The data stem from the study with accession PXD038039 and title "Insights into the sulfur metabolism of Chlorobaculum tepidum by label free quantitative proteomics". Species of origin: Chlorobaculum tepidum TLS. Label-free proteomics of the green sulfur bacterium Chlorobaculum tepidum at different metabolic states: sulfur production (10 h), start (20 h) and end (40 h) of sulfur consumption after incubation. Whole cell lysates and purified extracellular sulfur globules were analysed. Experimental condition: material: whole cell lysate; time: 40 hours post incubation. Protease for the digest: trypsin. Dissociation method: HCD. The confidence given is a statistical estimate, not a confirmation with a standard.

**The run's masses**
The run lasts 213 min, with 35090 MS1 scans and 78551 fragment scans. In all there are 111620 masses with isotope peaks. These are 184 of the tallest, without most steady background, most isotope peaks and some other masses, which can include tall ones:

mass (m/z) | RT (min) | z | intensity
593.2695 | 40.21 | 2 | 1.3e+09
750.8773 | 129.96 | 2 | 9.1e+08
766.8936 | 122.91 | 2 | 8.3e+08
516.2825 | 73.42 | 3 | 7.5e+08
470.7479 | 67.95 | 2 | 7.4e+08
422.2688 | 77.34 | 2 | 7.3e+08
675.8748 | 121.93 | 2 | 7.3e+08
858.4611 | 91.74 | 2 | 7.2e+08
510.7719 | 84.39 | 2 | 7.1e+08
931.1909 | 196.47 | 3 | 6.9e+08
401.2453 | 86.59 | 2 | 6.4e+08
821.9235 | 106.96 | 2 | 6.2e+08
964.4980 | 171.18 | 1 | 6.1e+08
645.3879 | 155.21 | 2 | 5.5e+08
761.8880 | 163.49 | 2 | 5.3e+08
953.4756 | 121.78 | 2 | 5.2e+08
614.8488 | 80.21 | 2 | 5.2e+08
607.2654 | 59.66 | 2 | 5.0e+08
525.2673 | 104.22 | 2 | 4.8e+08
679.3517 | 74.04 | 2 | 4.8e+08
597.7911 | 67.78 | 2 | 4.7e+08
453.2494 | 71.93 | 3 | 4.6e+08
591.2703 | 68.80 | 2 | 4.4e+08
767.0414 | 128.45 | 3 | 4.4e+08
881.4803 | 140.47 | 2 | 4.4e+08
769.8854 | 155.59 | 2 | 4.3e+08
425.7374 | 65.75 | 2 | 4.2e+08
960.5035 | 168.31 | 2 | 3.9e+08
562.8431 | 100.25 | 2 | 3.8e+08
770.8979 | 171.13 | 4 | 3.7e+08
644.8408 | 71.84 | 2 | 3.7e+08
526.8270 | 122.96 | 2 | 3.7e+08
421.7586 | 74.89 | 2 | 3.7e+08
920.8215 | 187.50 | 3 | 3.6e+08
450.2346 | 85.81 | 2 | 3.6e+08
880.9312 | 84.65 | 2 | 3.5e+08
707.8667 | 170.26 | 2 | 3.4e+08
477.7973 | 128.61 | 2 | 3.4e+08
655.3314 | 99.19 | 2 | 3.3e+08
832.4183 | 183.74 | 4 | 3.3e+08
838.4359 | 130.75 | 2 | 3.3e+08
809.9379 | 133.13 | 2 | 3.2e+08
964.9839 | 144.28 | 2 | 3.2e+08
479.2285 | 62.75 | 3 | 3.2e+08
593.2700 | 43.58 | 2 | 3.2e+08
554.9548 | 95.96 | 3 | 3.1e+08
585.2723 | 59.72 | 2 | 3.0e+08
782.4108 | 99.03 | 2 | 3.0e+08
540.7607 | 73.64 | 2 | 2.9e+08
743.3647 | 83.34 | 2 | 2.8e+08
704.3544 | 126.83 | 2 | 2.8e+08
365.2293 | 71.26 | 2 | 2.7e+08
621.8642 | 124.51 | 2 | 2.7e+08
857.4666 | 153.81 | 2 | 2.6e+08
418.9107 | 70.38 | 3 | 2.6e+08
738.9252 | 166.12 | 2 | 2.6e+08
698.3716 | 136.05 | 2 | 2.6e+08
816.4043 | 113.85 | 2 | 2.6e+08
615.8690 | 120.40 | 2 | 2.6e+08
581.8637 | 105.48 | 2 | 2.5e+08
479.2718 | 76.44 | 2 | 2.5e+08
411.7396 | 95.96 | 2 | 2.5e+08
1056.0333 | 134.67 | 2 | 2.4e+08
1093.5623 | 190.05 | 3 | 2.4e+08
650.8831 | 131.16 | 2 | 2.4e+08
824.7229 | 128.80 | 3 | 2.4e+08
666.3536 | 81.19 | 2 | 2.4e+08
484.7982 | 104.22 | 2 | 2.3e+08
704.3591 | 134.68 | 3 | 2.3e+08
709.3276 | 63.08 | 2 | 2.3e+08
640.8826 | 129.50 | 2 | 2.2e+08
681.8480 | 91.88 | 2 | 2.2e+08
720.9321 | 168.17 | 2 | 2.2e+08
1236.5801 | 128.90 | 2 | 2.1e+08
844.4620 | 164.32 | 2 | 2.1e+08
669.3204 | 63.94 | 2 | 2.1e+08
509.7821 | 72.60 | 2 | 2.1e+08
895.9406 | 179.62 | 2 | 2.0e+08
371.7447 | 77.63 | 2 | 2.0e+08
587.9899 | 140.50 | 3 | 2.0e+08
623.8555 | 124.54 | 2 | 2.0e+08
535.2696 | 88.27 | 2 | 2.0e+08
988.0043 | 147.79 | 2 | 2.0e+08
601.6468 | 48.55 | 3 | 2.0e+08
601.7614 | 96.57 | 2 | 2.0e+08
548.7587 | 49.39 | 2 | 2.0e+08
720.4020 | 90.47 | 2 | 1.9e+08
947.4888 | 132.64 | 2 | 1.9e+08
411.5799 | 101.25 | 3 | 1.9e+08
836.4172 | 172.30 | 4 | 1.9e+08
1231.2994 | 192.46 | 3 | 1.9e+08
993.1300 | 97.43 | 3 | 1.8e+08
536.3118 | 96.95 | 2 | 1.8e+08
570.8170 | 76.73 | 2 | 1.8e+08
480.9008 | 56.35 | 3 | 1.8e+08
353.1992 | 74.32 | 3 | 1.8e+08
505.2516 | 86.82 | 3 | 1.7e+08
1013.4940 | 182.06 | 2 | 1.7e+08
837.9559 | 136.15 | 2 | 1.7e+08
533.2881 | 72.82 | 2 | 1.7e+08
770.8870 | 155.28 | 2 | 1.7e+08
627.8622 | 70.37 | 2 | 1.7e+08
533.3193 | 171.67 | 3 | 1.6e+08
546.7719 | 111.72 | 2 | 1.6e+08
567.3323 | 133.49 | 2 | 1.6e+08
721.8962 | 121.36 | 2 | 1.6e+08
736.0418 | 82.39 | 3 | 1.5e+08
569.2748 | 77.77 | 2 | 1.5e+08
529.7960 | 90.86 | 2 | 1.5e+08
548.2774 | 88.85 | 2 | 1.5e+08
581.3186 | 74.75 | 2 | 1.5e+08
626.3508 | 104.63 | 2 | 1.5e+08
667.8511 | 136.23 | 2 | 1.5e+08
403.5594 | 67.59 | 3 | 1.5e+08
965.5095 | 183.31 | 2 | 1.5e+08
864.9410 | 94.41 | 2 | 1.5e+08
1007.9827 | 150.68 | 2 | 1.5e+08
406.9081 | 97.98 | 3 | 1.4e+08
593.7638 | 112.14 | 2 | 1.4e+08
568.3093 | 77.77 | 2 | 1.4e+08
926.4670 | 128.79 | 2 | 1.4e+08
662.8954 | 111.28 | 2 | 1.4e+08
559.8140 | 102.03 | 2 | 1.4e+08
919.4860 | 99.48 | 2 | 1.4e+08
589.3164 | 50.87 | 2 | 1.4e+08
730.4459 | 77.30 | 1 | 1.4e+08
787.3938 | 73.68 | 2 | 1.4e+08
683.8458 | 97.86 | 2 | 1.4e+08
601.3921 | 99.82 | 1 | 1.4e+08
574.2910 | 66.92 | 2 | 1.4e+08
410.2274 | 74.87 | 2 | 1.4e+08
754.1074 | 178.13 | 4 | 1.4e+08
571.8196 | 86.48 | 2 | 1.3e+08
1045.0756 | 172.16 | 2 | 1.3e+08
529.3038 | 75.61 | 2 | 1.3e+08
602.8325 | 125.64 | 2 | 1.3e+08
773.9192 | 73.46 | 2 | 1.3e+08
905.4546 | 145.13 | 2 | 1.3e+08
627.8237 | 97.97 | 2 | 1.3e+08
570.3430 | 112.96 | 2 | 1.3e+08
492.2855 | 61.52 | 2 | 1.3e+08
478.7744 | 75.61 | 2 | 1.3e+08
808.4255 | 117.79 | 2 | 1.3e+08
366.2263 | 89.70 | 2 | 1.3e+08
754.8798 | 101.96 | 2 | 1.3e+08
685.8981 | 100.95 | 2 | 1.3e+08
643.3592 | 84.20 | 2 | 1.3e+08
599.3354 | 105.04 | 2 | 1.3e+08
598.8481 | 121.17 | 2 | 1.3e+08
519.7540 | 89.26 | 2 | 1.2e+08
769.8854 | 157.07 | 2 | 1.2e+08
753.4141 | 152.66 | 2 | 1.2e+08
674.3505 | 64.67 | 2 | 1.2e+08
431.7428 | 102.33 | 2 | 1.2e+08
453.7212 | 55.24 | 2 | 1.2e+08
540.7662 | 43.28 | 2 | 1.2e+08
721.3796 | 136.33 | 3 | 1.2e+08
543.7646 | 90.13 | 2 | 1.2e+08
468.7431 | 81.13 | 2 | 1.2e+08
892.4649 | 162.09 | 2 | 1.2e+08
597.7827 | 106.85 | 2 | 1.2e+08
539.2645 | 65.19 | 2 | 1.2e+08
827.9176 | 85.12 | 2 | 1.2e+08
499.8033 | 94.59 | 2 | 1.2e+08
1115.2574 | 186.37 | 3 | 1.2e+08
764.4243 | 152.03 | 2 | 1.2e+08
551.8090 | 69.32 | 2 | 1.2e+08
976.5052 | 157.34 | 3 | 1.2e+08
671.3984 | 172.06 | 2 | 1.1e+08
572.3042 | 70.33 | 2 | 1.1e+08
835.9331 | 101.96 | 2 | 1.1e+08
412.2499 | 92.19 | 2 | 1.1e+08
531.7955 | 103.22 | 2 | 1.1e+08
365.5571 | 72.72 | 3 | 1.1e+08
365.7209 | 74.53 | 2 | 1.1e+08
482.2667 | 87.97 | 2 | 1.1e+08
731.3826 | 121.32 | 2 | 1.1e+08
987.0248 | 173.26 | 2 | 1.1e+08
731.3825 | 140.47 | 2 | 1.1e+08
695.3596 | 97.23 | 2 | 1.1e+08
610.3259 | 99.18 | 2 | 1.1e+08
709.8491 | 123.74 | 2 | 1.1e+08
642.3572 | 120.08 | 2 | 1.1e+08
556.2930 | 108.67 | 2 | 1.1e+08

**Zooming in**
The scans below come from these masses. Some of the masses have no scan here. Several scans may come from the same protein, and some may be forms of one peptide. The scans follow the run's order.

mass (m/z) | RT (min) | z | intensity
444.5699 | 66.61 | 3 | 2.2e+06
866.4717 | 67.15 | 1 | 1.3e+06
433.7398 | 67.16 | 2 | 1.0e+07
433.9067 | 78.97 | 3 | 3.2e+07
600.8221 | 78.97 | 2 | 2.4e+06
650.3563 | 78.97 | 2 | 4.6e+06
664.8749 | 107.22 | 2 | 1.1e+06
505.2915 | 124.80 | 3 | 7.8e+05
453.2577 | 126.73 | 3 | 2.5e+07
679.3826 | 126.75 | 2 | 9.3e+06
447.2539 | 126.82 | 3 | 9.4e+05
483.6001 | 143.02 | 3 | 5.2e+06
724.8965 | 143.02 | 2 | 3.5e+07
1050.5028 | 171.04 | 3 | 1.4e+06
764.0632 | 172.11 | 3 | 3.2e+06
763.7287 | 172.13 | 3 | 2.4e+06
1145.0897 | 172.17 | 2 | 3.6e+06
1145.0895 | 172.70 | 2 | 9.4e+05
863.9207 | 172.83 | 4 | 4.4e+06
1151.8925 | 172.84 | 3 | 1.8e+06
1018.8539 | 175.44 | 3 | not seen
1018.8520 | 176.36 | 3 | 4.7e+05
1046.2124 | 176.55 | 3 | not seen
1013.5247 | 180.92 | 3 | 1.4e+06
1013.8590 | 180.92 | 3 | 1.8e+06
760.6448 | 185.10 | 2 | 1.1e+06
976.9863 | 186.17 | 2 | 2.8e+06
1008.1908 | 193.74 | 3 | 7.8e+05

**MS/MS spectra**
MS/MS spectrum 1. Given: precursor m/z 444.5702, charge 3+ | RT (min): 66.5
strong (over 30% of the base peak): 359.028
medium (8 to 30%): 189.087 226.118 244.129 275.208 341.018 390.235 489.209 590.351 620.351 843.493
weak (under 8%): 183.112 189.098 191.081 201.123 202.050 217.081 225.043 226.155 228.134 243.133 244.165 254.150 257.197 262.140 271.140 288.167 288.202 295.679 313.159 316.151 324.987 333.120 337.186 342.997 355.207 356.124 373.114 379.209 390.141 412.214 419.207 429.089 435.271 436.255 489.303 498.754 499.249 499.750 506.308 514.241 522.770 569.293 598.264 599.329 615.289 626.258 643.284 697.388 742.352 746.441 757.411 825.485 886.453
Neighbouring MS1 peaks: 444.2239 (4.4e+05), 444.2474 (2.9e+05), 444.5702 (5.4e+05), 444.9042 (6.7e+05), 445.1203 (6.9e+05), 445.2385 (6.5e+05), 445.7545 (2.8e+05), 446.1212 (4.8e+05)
Candidate: VGNW[+31.9898]PGVTVDKK
Est. probability: 0.85
Alternative assignments: none
Protein: Ferrous iron transport protein B (feoB-1, Q8KBP3)
Fragment ions: internal PGV (254.150), y2-18 (257.197), b3 (271.140), y2 (275.208), y5^2 (295.679), internal TVD (316.151), internal GNW[+31.9898] (390.141), y3 (390.235), b4 (489.209), y4 (489.303), y9-17^2 (522.770), internal PGVTVD (569.293), y5 (590.351), a6 (615.289), b6-17 (626.258), b6 (643.284), b7 (742.352), y7 (746.441), y8-18 (825.485), y8 (843.493)

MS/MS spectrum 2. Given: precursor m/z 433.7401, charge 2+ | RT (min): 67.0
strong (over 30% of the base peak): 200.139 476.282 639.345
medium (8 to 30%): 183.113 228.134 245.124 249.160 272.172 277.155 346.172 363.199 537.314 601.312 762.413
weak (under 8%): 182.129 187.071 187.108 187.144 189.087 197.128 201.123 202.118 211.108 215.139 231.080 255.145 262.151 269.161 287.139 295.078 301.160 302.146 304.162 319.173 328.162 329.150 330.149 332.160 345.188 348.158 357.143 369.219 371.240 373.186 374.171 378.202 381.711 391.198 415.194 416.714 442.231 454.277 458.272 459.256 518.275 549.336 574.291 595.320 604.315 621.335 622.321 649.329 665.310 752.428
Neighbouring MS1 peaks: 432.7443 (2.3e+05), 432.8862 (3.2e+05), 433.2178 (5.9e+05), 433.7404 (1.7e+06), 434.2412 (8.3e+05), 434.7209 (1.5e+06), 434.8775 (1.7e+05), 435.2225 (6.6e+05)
Candidate: NLYLTSR
Est. probability: 0.99
Alternative assignments: none
Protein: Ferrous iron transport protein B (feoB-1, Q8KBP3)
Fragment ions: internal LT-28 (187.144), internal TS (189.087), internal LT-18 (197.128), a2 (200.139), b2-17 (211.108), internal LT (215.139), b2 (228.134), y2-17 (245.124), internal LY-28 (249.160), y2 (262.151), internal LY (277.155), y3-18 (345.188), y3-17 (346.172), y3 (363.199), b3-18 (373.186), b3-17 (374.171), internal YLT (378.202), b3 (391.198), y4-18 (458.272), y4-17 (459.256), y4 (476.282), y5-18 (621.335), y5-17 (622.321), y5 (639.345), y6 (752.428)
Probable co-eluting peptide: SIM[+15.9949]M[+15.9949]VPR (2+, m/z 433.22): b2 (201.123), y2 (272.172), b3 (348.158), y3 (371.240), y4 (518.275), y5 (665.310)

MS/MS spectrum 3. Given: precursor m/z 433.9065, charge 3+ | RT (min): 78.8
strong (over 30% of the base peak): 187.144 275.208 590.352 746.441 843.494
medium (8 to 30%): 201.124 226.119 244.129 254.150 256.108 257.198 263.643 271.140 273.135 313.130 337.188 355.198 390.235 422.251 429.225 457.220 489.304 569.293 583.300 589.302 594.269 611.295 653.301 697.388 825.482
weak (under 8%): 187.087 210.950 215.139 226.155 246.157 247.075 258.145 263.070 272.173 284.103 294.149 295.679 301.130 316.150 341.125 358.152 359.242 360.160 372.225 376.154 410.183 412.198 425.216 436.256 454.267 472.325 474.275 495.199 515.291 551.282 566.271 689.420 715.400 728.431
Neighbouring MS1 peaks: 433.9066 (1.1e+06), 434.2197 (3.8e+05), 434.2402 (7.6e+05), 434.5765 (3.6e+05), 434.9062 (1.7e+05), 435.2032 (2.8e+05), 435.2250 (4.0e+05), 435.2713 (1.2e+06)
Against scan 1, this peptide measures about 31.99 Da lighter. The peaks in common include that scan's b3, y2, y3, y4, y5, y5^2, y7 and y8. Shifted by that mass: scan 1's b4 to 457.220, b6 to 611.295.
Candidate: VGNWPGVTVDKK
Est. probability: 0.99
Alternative assignments: none
Protein: Ferrous iron transport protein B (feoB-1, Q8KBP3)
Fragment ions: internal VT (201.124), internal DK (244.129), internal PGV (254.150), y2-18 (257.198), internal GVT (258.145), b3 (271.140), internal NW-28 (273.135), y2 (275.208), y5^2 (295.679), internal NW (301.130), internal TVD (316.150), internal PGVT (355.198), internal GNW (358.152), y3-18 (372.225), y3 (390.235), y8^2 (422.251), a4 (429.225), internal PGVTV (454.267), b4 (457.220), y4 (489.304), y9^2 (515.291), internal PGVTVD (569.293), a6 (583.300), y5 (590.352), b6-17 (594.269), b6 (611.295), y6 (689.420), y7-18 (728.431), y7 (746.441), y8-18 (825.482), y8 (843.494)

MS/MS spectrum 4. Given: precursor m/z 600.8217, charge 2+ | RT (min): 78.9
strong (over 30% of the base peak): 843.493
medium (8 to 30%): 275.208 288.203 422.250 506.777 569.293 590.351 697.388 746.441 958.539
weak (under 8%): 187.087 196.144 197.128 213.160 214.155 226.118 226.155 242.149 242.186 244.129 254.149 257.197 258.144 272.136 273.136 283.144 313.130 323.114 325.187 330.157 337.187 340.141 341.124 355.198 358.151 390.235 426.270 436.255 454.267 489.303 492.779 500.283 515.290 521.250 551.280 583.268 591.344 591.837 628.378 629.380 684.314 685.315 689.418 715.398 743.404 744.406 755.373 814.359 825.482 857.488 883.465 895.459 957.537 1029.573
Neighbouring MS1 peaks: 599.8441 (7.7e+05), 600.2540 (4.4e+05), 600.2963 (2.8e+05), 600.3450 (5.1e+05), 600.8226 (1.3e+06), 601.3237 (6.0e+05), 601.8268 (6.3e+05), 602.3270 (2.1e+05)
Compared with scan 3, the neutral mass is about 99.07 Da lighter. The two peak together, so the shorter may have broken off the longer in the ion source. Shared peaks include scan 3's y3, y4, y5, y6, y7, y8, y8^2 and y9^2. Shifted by that mass: scan 3's b4 to 358.151 (b3 here).
Candidate: GNWPGVTVDKK
Est. probability: 0.99
Alternative assignments: none
Protein: Ferrous iron transport protein B (feoB-1, Q8KBP3)
Fragment ions: internal DK (244.129), internal PGV (254.149), y2-18 (257.197), internal GVT (258.144), y2 (275.208), a3 (330.157), b3-18 (340.141), b3-17 (341.124), internal PGVT (355.198), b3 (358.151), y3 (390.235), y8^2 (422.250), internal PGVTV (454.267), y4 (489.303), y9-17^2 (506.777), y9^2 (515.290), internal PGVTVD (569.293), y5 (590.351), y6 (689.418), y7 (746.441), y8-18 (825.482), y8 (843.493), y9 (1029.573)

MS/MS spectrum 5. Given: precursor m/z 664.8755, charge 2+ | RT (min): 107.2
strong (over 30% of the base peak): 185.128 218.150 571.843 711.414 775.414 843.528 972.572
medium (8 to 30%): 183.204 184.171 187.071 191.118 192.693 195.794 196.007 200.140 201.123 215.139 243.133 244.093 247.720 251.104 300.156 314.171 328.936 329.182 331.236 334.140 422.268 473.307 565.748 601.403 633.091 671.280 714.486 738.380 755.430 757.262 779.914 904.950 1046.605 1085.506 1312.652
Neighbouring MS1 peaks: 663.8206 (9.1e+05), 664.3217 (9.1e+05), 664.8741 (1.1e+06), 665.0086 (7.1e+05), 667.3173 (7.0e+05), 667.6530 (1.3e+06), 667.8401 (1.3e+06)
Candidate: GEGIEELKAAIAK
Est. probability: 0.99
Alternative assignments: none
Protein: Ferrous iron transport protein B (feoB-1, Q8KBP3)
Fragment ions: b2 (187.071), y2-18 (200.140), y2-17 (201.123), y2 (218.150), b3 (244.093), internal EGI (300.156), y3 (331.236), y8^2 (422.268), y5 (473.307), y11^2 (571.843), y6 (601.403), y7 (714.486), y8 (843.528), y9 (972.572)

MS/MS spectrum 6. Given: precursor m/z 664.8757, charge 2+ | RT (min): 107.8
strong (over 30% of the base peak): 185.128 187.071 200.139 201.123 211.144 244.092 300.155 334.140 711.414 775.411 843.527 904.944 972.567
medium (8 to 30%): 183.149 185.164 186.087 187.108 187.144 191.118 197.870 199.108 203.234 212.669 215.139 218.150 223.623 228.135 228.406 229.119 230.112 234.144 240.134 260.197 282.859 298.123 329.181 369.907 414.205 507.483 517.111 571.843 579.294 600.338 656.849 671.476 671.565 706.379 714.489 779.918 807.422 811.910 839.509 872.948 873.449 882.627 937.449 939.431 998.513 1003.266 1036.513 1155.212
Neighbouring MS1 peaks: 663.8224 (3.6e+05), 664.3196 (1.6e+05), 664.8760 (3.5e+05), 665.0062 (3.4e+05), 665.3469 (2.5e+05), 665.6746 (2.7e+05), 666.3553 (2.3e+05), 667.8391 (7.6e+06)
The same precursor as scan 5. Shared peaks include that scan's b2, b3, y2, y7, y8, y9 and y11^2.
Candidate: GEGIEELKAAIAK
Est. probability: 0.99
Alternative assignments: none
Protein: Ferrous iron transport protein B (feoB-1, Q8KBP3)
Fragment ions: b2 (187.071), y2-18 (200.139), y2-17 (201.123), y2 (218.150), b3 (244.092), y11^2 (571.843), y7 (714.489), y8 (843.527), y9 (972.567), b10 (998.513)

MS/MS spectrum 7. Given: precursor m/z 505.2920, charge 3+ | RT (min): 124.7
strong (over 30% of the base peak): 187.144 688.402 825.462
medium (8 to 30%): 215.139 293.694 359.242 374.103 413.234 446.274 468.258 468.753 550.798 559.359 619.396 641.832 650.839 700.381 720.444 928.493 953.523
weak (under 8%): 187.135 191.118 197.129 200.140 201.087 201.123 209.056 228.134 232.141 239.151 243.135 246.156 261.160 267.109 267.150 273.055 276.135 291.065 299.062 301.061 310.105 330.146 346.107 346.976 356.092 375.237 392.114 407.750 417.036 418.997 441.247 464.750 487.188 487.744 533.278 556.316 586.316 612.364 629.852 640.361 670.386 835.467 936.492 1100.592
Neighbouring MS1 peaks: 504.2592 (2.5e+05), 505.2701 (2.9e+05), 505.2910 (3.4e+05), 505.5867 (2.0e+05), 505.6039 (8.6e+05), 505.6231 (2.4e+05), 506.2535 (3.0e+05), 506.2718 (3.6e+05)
Candidate: VRFPAELDAAIRR
Est. probability: 0.90
Alternative assignments: none
Protein: Ferrous iron transport protein B (feoB-1, Q8KBP3)
Fragment ions: b2-17 (239.151), y5^2 (293.694), y7^2 (407.750), b8^2 (464.750), y10^2 (556.316), y11^2 (629.852), b12^2 (670.386), b6 (700.381), b8 (928.493)
Probable co-eluting peptide: TIEAFQHELASIR (3+, m/z 505.60): b2 (215.139), y3 (375.237), y4 (446.274), y5 (559.359), y6 (688.402), y7 (825.462), y8 (953.523), y9 (1100.592)

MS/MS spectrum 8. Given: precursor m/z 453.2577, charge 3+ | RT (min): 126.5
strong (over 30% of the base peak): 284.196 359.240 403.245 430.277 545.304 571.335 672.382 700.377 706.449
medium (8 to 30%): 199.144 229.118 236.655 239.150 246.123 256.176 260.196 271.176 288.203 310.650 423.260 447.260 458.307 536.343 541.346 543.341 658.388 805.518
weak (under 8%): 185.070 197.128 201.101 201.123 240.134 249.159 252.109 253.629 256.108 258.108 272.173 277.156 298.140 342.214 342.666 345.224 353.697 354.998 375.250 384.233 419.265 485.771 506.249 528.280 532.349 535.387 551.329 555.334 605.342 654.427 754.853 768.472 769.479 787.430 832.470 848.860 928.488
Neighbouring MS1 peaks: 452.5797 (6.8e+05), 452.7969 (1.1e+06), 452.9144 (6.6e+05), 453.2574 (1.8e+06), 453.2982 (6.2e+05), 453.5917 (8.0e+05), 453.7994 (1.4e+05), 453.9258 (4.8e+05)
Candidate: VRFPAELDAAIR
Est. probability: 0.99
Alternative assignments: none
Protein: Ferrous iron transport protein B (feoB-1, Q8KBP3)
Fragment ions: internal LD-28 (201.123), internal LD (229.118), b2-17 (239.150), b2 (256.176), internal DAA (258.108), y2-17 (271.176), y2 (288.203), internal PAE (298.140), y3-17 (342.214), y3 (359.240), a3 (375.250), b3 (403.245), y4 (430.277), y5-17 (528.280), a5 (543.341), y5 (545.304), b5 (571.335), y6 (658.388), a6 (672.382), b6 (700.377), y7 (787.430), b8 (928.488)

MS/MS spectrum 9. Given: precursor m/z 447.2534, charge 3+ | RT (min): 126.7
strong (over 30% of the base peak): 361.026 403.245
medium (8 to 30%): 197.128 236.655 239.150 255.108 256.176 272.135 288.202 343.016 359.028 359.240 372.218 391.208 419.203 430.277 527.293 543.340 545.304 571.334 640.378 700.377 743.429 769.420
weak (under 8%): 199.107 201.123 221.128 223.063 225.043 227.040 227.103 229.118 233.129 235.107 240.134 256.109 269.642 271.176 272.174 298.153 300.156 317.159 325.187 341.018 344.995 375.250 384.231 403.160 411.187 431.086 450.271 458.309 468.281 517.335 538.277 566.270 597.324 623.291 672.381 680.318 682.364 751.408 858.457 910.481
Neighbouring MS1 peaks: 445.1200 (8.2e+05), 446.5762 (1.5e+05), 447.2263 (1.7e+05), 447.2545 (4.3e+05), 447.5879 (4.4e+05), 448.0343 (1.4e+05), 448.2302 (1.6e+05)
Relative to scan 8, the neutral mass is about 18.01 Da lighter. The peaks in common include that scan's b2, b3, b5, b6, y2, y3 and y4. Shifted by that mass: that scan's b8 to 910.481, y5 to 527.293, y6 to 640.378, y7 to 769.420.
Candidate: VRFPAELD[-18.0106]AAIR
Est. probability: 0.85
Alternative assignments: none
Protein: Ferrous iron transport protein B (feoB-1, Q8KBP3)
Fragment ions: b2-17 (239.150), b2 (256.176), y2-17 (271.176), y2 (288.202), y3 (359.240), a3 (375.250), b3 (403.245), internal AELD[-18.0106] (411.187), y4 (430.277), y5 (527.293), a5 (543.340), b5 (571.334), y6 (640.378), a6 (672.381), b6-18 (682.364), b6 (700.377), y7-18 (751.408), y7 (769.420), b8 (910.481)

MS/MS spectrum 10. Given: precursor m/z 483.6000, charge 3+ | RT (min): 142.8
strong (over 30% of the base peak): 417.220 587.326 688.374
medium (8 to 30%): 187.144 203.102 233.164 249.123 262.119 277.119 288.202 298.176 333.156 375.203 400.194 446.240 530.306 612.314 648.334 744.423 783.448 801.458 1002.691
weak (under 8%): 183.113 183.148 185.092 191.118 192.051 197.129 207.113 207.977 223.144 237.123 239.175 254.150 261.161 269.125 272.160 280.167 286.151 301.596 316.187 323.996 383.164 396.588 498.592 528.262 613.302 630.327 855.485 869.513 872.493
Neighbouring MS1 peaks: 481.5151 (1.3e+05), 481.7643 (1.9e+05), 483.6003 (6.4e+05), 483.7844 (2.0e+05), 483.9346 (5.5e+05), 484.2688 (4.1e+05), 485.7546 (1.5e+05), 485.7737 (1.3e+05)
Candidate: TTIFNALTGLNQR
Est. probability: 0.99
Alternative assignments: none
Protein: Ferrous iron transport protein B (feoB-1, Q8KBP3)
Fragment ions: b2-18 (185.092), b2 (203.102), internal IF-28 (233.164), internal LTG-18 (254.150), internal IF (261.161), internal FN (262.119), internal LTG (272.160), y2-17 (286.151), b3-18 (298.176), b3 (316.187), internal FNA (333.156), internal IFN (375.203), y3-17 (400.194), y3 (417.220), internal IFNA (446.240), y4 (530.306), y5 (587.326), b6-18 (630.327), b6 (648.334), y6 (688.374), y7-18 (783.448), y7 (801.458), y8 (872.493)

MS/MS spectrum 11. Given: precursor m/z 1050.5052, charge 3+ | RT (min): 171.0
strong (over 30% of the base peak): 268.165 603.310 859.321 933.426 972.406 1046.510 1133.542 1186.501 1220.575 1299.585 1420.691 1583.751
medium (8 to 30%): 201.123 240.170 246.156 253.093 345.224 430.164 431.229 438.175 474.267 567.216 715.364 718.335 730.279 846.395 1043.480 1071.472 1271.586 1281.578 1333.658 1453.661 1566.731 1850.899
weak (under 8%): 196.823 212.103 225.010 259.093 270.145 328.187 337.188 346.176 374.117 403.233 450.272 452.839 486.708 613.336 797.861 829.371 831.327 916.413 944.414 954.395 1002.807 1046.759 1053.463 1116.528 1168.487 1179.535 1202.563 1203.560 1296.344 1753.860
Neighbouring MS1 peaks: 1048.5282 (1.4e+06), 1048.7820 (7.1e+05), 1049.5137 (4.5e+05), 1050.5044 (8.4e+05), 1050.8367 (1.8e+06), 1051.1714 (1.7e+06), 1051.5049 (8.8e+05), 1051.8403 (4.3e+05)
Candidate: HDGQEYELVDLPGIYSLSSLSQDEEVAR
Est. probability: 0.99
Alternative assignments: none
Protein: Ferrous iron transport protein B (feoB-1, Q8KBP3)
Fragment ions: internal SL (201.123), y2 (246.156), b2 (253.093), internal EE (259.093), internal LPG (268.165), internal LVD (328.187), y3 (345.224), internal DEE (374.117), b7^2 (430.164), internal PGIY (431.229), b4 (438.175), y4 (474.267), b8^2 (486.708), b5 (567.216), y5 (603.310), y6 (718.335), b6 (730.279), y7-17 (829.371), a7 (831.327), y7 (846.395), b7 (859.321), y8 (933.426), a8 (944.414), b8-18 (954.395), b8 (972.406), a9 (1043.480), y9 (1046.510), b9-18 (1053.463), b9 (1071.472), y10 (1133.542), b10-18 (1168.487), b10 (1186.501), y11-18 (1202.563), y11-18 M+1 (1203.560), y11 (1220.575), a11 (1271.586), b11-18 (1281.578), b11 (1299.585), y12 (1333.658), y13 (1420.691), b13 (1453.661), b14 (1566.731), y14 (1583.751), y16 (1753.860), y17 (1850.899)

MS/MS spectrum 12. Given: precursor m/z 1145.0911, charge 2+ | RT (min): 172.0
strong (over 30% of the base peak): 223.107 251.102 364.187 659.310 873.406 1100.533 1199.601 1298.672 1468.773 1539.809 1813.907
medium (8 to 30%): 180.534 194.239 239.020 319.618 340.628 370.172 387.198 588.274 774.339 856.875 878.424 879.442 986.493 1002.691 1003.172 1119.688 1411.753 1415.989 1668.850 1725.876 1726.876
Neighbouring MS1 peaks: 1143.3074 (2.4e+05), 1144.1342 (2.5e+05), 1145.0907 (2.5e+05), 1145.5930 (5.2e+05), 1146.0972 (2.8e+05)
Candidate: SYILSGEAGLVVNIVDASNPDR
Est. probability: 0.99
Alternative assignments: none
Protein: Ferrous iron transport protein B (feoB-1, Q8KBP3)
Fragment ions: a2 (223.107), b2 (251.102), b3 (364.187), y3-17 (370.172), y3 (387.198), y5 (588.274), y6 (659.310), y7 (774.339), y8 (873.406), b9 (878.424), y9 (986.493), y10 (1100.533), y11 (1199.601), y12 (1298.672), y13 (1411.753), y14 (1468.773), y15 (1539.809), y16 (1668.850), y17 (1725.876), y17 M+1 (1726.876)

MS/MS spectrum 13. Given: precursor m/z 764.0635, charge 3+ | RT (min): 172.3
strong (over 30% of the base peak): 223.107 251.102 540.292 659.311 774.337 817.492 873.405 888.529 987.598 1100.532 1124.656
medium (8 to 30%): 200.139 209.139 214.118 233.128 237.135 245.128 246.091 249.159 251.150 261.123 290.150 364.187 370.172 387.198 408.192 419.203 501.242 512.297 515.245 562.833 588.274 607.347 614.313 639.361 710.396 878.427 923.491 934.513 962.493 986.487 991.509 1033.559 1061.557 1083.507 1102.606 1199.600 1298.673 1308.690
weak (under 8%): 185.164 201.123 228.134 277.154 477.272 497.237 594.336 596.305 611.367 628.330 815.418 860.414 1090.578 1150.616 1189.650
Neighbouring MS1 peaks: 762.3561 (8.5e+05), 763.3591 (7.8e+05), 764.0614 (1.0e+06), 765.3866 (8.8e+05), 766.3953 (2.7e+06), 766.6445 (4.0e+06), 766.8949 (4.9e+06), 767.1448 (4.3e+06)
Candidate: SYILSGEAGLVVNIVDASNPDR with an M+1 precursor
Est. probability: 0.99
Alternative assignments: none
Protein: Ferrous iron transport protein B (feoB-1, Q8KBP3)
Fragment ions: internal NI-28 (200.139), internal LS (201.123), internal VN (214.118), a2 (223.107), internal NI (228.134), internal YI-28 (249.159), b2 (251.102), internal YI (277.154), y2 (290.150), b3 (364.187), y3-17 (370.172), y3 (387.198), b4 (477.272), y4 (501.242), y5 (588.274), y6 (659.311), y7 (774.337), b9-18 (860.414), y8 (873.405), b9 (878.427), y9 (986.487), b10 (991.509), y10-17 (1083.507), b11 (1090.578), y10 (1100.532), b12 (1189.650), y11 (1199.600), y12 (1298.673)

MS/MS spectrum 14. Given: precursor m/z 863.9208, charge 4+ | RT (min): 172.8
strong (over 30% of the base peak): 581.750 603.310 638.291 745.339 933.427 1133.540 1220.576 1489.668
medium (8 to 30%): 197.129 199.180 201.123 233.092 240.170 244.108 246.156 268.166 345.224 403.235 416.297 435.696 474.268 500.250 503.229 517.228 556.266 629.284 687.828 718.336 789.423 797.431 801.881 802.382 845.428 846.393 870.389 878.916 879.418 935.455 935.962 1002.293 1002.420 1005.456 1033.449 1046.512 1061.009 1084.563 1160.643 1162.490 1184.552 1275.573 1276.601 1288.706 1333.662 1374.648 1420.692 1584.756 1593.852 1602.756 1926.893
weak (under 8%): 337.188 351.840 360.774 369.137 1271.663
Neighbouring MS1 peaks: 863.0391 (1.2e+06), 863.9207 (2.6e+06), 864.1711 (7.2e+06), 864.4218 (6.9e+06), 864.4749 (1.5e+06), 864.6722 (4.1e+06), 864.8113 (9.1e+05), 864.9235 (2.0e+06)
Compared with scan 11, this peptide measures about 303.16 Da heavier. The peaks in common include that scan's y6, y7, y8, y9, y10, y11, y12 and y13. Shifted by that mass, divided by the ion's charge: that scan's b2 to 556.266 (b4 here), b5 to 870.389 (b7 here), b6 to 1033.449 (b8 here), b7 to 1162.490 (b9 here), b7^2 to 581.750 (b9^2 here).
Candidate: FRHDGQEYELVDLPGIYSLSSLSQDEEVAR
Est. probability: 0.99
Alternative assignments: none
Protein: Ferrous iron transport protein B (feoB-1, Q8KBP3)
Fragment ions: internal SL (201.123), y2 (246.156), internal LPG (268.166), y3 (345.224), b7^2 (435.696), y4 (474.268), b8^2 (517.228), b4 (556.266), b9^2 (581.750), y5 (603.310), b10-18^2 (629.284), b10^2 (638.291), b11^2 (687.828), y6 (718.336), b12^2 (745.339), b13^2 (801.881), b13^2 M+1 (802.382), y7 (846.393), b7 (870.389), b15^2 (878.916), b15^2 M+1 (879.418), y8 (933.427), b16^2 (935.455), b16^2 M+1 (935.962), a8 (1005.456), b8 (1033.449), y9 (1046.512), y10 (1133.540), b9 (1162.490), y11 (1220.576), b10 (1275.573), y12 (1333.662), b11 (1374.648), y13 (1420.692), b12 (1489.668), b13-18 (1584.756), b13 (1602.756)

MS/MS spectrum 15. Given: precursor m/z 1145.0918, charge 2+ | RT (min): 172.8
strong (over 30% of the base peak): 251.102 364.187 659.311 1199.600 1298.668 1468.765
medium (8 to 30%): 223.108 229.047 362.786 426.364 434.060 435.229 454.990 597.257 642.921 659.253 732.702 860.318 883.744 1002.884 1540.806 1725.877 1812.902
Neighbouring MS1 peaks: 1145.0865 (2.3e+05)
Same precursor as scan 12. Recurring here: scan 12's b2, b3, y6, y11, y12, y14 and y17.
Candidate: SYILSGEAGLVVNIVDASNPDR
Est. probability: 0.90
Alternative assignments: none
Protein: Ferrous iron transport protein B (feoB-1, Q8KBP3)
Fragment ions: a2 (223.108), b2 (251.102), b3 (364.187), y6 (659.311), y11 (1199.600), y12 (1298.668), y14 (1468.765), y17 (1725.877), y18 (1812.902)

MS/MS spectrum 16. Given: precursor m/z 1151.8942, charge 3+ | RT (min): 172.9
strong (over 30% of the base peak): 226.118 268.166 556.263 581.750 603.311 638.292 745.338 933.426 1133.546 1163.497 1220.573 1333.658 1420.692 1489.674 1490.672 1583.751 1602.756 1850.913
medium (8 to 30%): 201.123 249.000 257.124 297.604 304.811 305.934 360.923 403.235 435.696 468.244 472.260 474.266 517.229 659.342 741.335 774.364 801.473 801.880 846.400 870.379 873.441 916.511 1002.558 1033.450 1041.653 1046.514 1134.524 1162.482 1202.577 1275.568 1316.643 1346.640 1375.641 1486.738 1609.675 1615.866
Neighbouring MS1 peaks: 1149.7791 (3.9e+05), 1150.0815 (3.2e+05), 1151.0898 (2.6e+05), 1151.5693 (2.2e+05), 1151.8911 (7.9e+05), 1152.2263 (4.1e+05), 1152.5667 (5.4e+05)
Candidate: FRHDGQEYELVDLPGIYSLSSLSQDEEVAR with an M+1 precursor
Est. probability: 0.99
Alternative assignments: none
Protein: Ferrous iron transport protein B (feoB-1, Q8KBP3)
Fragment ions: internal SL (201.123), internal LPG (268.166), b7^2 (435.696), y4 (474.266), b8^2 (517.229), b4 (556.263), b9^2 (581.750), y5 (603.311), b10^2 (638.292), b6 (741.335), b12^2 (745.338), b13^2 (801.880), y7 (846.400), b7 (870.379), y8 (933.426), b8 (1033.450), y9 (1046.514), y10 (1133.546), b9 (1162.482), y11-18 (1202.577), y11 (1220.573), b10 (1275.568), y12-17 (1316.643), y12 (1333.658), y13 (1420.692), b12 (1489.674), b12 M+1 (1490.672), y14 (1583.751), b13 (1602.756), y17 (1850.913)

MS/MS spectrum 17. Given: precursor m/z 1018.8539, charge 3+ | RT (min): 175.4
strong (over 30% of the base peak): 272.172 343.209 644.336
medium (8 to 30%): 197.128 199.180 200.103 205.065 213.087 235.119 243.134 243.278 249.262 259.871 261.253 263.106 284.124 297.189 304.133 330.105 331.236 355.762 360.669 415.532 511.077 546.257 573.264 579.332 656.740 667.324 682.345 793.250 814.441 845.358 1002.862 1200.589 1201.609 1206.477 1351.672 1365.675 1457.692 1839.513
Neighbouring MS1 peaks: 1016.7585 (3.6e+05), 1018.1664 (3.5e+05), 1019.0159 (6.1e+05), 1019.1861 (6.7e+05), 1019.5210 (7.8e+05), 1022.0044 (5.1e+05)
Candidate: LLEM[+15.9949]GVPVVVALNM[+15.9949]VDAAEEQGISVDPAR
Est. probability: 0.60
Alternative assignments: none
Protein: Ferrous iron transport protein B (feoB-1, Q8KBP3), if the peptide is right
Fragment ions: a2 (199.180), internal DPA (284.124), internal M[+15.9949]GV (304.133), y3 (343.209), y6 (644.336), y8 (814.441), y11 (1200.589), y14 (1457.692)

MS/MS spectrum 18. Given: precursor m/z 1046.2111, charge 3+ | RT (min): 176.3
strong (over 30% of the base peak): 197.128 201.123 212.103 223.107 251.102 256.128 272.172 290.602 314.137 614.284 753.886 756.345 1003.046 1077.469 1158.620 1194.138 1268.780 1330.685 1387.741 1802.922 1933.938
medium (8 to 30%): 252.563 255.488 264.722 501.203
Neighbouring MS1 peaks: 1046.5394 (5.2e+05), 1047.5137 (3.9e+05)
Candidate: SYILSGEAGLVVNIVDASNPDRNLYLTSR
Est. probability: 0.60
Alternative assignments: none
Protein: Ferrous iron transport protein B (feoB-1, Q8KBP3), if the peptide is right
Fragment ions: a2 (223.107), b2 (251.102), y13^2 (753.886), y21^2 (1158.620), y22^2 (1194.138), y25^2 (1330.685)

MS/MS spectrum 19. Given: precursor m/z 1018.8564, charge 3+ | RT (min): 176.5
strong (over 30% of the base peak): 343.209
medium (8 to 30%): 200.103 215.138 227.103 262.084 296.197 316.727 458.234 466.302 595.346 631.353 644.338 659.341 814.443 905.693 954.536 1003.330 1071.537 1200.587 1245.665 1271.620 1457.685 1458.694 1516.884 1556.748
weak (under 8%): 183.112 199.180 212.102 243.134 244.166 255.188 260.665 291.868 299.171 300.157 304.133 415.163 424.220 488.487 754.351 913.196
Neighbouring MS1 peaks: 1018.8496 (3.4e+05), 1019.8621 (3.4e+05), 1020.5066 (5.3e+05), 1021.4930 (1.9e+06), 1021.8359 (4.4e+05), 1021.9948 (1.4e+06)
Candidate: LLEM[+15.9949]GVPVVVALNM[+15.9949]VDAAEEQGISVDPAR
Est. probability: 0.90
Alternative assignments: none
Protein: Ferrous iron transport protein B (feoB-1, Q8KBP3)
Fragment ions: a2 (199.180), internal LE-28 (215.138), internal LE (243.134), internal NM[+15.9949] (262.084), internal VPV (296.197), internal ALN (299.171), internal M[+15.9949]GV (304.133), y3 (343.209), y4 (458.234), internal PVVVA (466.302), b6-64 (595.346), y6 (644.338), b6 (659.341), y8 (814.443), b9 (954.536), y10 (1071.537), y11 (1200.587), y12 (1271.620), y14 (1457.685), y14 M+1 (1458.694), y15 (1556.748)

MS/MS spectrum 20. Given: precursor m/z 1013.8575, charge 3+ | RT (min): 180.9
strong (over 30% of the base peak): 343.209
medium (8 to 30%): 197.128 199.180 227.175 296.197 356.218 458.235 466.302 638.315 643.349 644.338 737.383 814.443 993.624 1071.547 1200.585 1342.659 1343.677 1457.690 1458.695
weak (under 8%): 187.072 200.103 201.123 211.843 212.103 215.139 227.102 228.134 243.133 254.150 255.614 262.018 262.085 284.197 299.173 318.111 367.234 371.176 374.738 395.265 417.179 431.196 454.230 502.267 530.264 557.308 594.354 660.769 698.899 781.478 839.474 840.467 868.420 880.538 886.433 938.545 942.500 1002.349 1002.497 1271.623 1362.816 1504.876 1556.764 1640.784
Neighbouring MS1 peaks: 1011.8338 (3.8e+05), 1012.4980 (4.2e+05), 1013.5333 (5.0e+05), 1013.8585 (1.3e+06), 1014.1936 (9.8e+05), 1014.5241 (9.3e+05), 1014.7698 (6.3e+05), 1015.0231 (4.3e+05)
Candidate: LLEMGVPVVVALNM[+15.9949]VDAAEEQGISVDPAR with an M+1 precursor
Est. probability: 0.98
Alternative assignments: none
Protein: Ferrous iron transport protein B (feoB-1, Q8KBP3)
Fragment ions: internal DA (187.072), internal VP (197.128), a2 (199.180), internal IS (201.123), internal LE-28 (215.139), b2 (227.175), internal LN (228.134), internal LE (243.133), internal GVP (254.150), internal NM[+15.9949] (262.085), internal VAL (284.197), internal VPV (296.197), internal ALN (299.173), internal EMG (318.111), y3 (343.209), b3 (356.218), internal VPVV (395.265), internal EMGV (417.179), internal LEMG (431.196), y4 (458.235), internal PVVVA (466.302), y5 (557.308), b6 (643.349), y6 (644.338), y8 (814.443), b8 (839.474), b9 (938.545), y9 (942.500), y10 (1071.547), y11 (1200.585), y12 (1271.623), y13 (1342.659), y14 (1457.690), y14 M+1 (1458.695), y15 (1556.764)

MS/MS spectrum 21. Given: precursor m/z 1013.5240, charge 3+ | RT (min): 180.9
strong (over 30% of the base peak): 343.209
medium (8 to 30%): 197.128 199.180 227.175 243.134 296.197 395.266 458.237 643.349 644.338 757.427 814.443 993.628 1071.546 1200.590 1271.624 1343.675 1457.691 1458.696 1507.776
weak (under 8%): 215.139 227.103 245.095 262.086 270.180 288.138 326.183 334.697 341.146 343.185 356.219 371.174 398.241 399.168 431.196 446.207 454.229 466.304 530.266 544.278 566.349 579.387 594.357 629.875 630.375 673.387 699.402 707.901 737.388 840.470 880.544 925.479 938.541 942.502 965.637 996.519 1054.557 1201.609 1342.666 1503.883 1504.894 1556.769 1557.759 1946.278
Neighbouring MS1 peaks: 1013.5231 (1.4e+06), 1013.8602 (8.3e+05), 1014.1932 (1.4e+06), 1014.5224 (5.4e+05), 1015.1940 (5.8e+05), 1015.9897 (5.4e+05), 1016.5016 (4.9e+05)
Compared with scan 19, the neutral mass is about 16.00 Da lighter. Recurring here: that scan's y4, y6, y8, y10, y11, y12, y14 and y15. Moved by the same mass: scan 19's b6 to 643.349, b9 to 938.541.
Candidate: LLEMGVPVVVALNM[+15.9949]VDAAEEQGISVDPAR
Est. probability: 0.99
Alternative assignments: none
Protein: Ferrous iron transport protein B (feoB-1, Q8KBP3)
Fragment ions: internal VP (197.128), a2 (199.180), internal LE-28 (215.139), b2 (227.175), internal LE (243.134), internal NM[+15.9949] (262.086), internal VVA (270.180), internal MGV (288.138), internal VPV (296.197), y3-17 (326.183), y3 (343.209), b3 (356.219), internal VPVV (395.266), internal VALN (398.241), internal LEMG (431.196), internal ALNM[+15.9949] (446.207), y4 (458.237), internal PVVVA (466.304), b5 (544.278), internal PVVVAL (579.387), b6 (643.349), y6 (644.338), y7 (757.427), y8 (814.443), y9-17 (925.479), b9 (938.541), y9 (942.502), y10 (1071.546), y11 (1200.590), y12 (1271.624), y13 (1342.666), y13 M+1 (1343.675), y14 (1457.691), y14 M+1 (1458.696), y15 (1556.769)

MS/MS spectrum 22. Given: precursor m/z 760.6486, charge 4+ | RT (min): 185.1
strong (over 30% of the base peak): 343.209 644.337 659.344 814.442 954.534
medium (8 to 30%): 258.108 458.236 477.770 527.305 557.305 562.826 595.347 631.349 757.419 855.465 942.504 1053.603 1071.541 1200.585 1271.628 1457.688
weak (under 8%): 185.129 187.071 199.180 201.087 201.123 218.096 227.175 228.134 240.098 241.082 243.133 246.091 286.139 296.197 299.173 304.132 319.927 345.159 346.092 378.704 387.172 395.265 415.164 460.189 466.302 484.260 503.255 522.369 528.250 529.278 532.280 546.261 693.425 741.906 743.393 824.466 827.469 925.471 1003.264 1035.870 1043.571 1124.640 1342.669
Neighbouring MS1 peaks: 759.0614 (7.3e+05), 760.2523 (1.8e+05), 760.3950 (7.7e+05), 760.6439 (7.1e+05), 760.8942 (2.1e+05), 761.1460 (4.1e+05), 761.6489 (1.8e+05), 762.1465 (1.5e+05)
Candidate: LLEM[+15.9949]GVPVVVALNMVDAAEEQGISVDPAR with an M+1 precursor
Est. probability: 0.90
Alternative assignments: none
Protein: Ferrous iron transport protein B (feoB-1, Q8KBP3)
Fragment ions: internal AL (185.129), internal DA (187.071), a2 (199.180), internal AE (201.087), internal IS (201.123), internal NM-28 (218.096), b2 (227.175), internal LN (228.134), internal EQ-18 (240.098), internal LE (243.133), internal NM (246.091), internal EQ (258.108), internal VDA (286.139), internal VPV (296.197), internal ALN (299.173), internal M[+15.9949]GV (304.132), y3 (343.209), internal NMV (345.159), internal VPVV (395.265), y4 (458.236), internal NMVD (460.189), internal PVVVA (466.302), b4 (503.255), y5 (557.305), b6-64 (595.347), a6 (631.349), y6 (644.337), b6 (659.344), y7 (757.419), y8 (814.442), a8 (827.469), b8 (855.465), y9-17 (925.471), y9 (942.504), b9 (954.534), b10 (1053.603), y10 (1071.541), b11 (1124.640), y11 (1200.585), y12 (1271.628), y13 (1342.669), y14 (1457.688)

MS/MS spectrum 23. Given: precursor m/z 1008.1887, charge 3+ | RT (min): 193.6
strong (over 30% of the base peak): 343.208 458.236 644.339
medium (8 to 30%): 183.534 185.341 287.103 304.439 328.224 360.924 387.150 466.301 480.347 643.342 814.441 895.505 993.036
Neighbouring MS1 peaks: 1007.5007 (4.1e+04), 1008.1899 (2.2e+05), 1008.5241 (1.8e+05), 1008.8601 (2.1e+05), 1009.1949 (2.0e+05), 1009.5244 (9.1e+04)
Compared with scan 21, this peptide measures about 16.01 Da lighter. Recurring here: scan 21's b6, y3, y4, y6 and y8.
Candidate: LLEMGVPVVVALNMVDAAEEQGISVDPAR
Est. probability: 0.60
Alternative assignments: none
Protein: Ferrous iron transport protein B (feoB-1, Q8KBP3), if the peptide is right
Fragment ions: a3 (328.224), y3 (343.208), internal EEQ (387.150), y4 (458.236), internal PVVVA (466.301), b6 (643.342), y6 (644.339), y8 (814.441)

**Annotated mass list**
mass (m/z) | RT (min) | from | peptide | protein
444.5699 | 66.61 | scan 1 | VGNW[+31.9898]PGVTVDKK | feoB-1
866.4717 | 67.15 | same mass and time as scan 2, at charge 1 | NLYLTSR | feoB-1
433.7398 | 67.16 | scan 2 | NLYLTSR | feoB-1
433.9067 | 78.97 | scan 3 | VGNWPGVTVDKK | feoB-1
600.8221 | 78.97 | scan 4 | GNWPGVTVDKK | feoB-1
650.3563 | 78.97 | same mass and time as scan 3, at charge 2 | VGNWPGVTVDKK | feoB-1
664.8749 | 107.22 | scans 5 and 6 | GEGIEELKAAIAK | feoB-1
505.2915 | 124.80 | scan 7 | VRFPAELDAAIRR | feoB-1
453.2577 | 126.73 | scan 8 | VRFPAELDAAIR | feoB-1
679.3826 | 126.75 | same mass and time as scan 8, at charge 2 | VRFPAELDAAIR | feoB-1
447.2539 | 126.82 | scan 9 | VRFPAELD[-18.0106]AAIR | feoB-1
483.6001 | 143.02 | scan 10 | TTIFNALTGLNQR | feoB-1
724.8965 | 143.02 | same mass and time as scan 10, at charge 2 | TTIFNALTGLNQR | feoB-1
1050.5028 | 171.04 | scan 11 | HDGQEYELVDLPGIYSLSSLSQDEEVAR | feoB-1
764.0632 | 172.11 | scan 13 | SYILSGEAGLVVNIVDASNPDR with an M+1 precursor | feoB-1
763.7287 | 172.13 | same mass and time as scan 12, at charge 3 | SYILSGEAGLVVNIVDASNPDR | feoB-1
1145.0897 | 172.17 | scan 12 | SYILSGEAGLVVNIVDASNPDR | feoB-1
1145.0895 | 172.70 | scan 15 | SYILSGEAGLVVNIVDASNPDR | feoB-1
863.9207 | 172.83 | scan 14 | FRHDGQEYELVDLPGIYSLSSLSQDEEVAR | feoB-1
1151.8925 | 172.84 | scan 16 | FRHDGQEYELVDLPGIYSLSSLSQDEEVAR with an M+1 precursor | feoB-1
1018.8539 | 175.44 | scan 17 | LLEM[+15.9949]GVPVVVALNM[+15.9949]VDAAEEQGISVDPAR (uncertain) | feoB-1, if the peptide is right
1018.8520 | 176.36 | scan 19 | LLEM[+15.9949]GVPVVVALNM[+15.9949]VDAAEEQGISVDPAR | feoB-1
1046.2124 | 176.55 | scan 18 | SYILSGEAGLVVNIVDASNPDRNLYLTSR (uncertain) | feoB-1, if the peptide is right
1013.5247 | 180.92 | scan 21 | LLEMGVPVVVALNM[+15.9949]VDAAEEQGISVDPAR | feoB-1
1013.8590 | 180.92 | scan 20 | LLEMGVPVVVALNM[+15.9949]VDAAEEQGISVDPAR with an M+1 precursor | feoB-1
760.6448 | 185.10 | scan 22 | LLEM[+15.9949]GVPVVVALNMVDAAEEQGISVDPAR with an M+1 precursor | feoB-1
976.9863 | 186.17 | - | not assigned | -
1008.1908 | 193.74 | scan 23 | LLEMGVPVVVALNMVDAAEEQGISVDPAR (uncertain) | feoB-1, if the peptide is right

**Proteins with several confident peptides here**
- Scans 1, 2, 3, 4, 5, 6, 7, 8, 9, 10, 11, 12, 13, 14, 15, 16, 19, 20, 21 and 22: 11 peptides of Ferrous iron transport protein B (feoB-1, Q8KBP3). These scans cover residues 34-58, 62-149, 166-178 and 192-204 of its 791 residues. Scans 17, 18 and 23 may belong here too.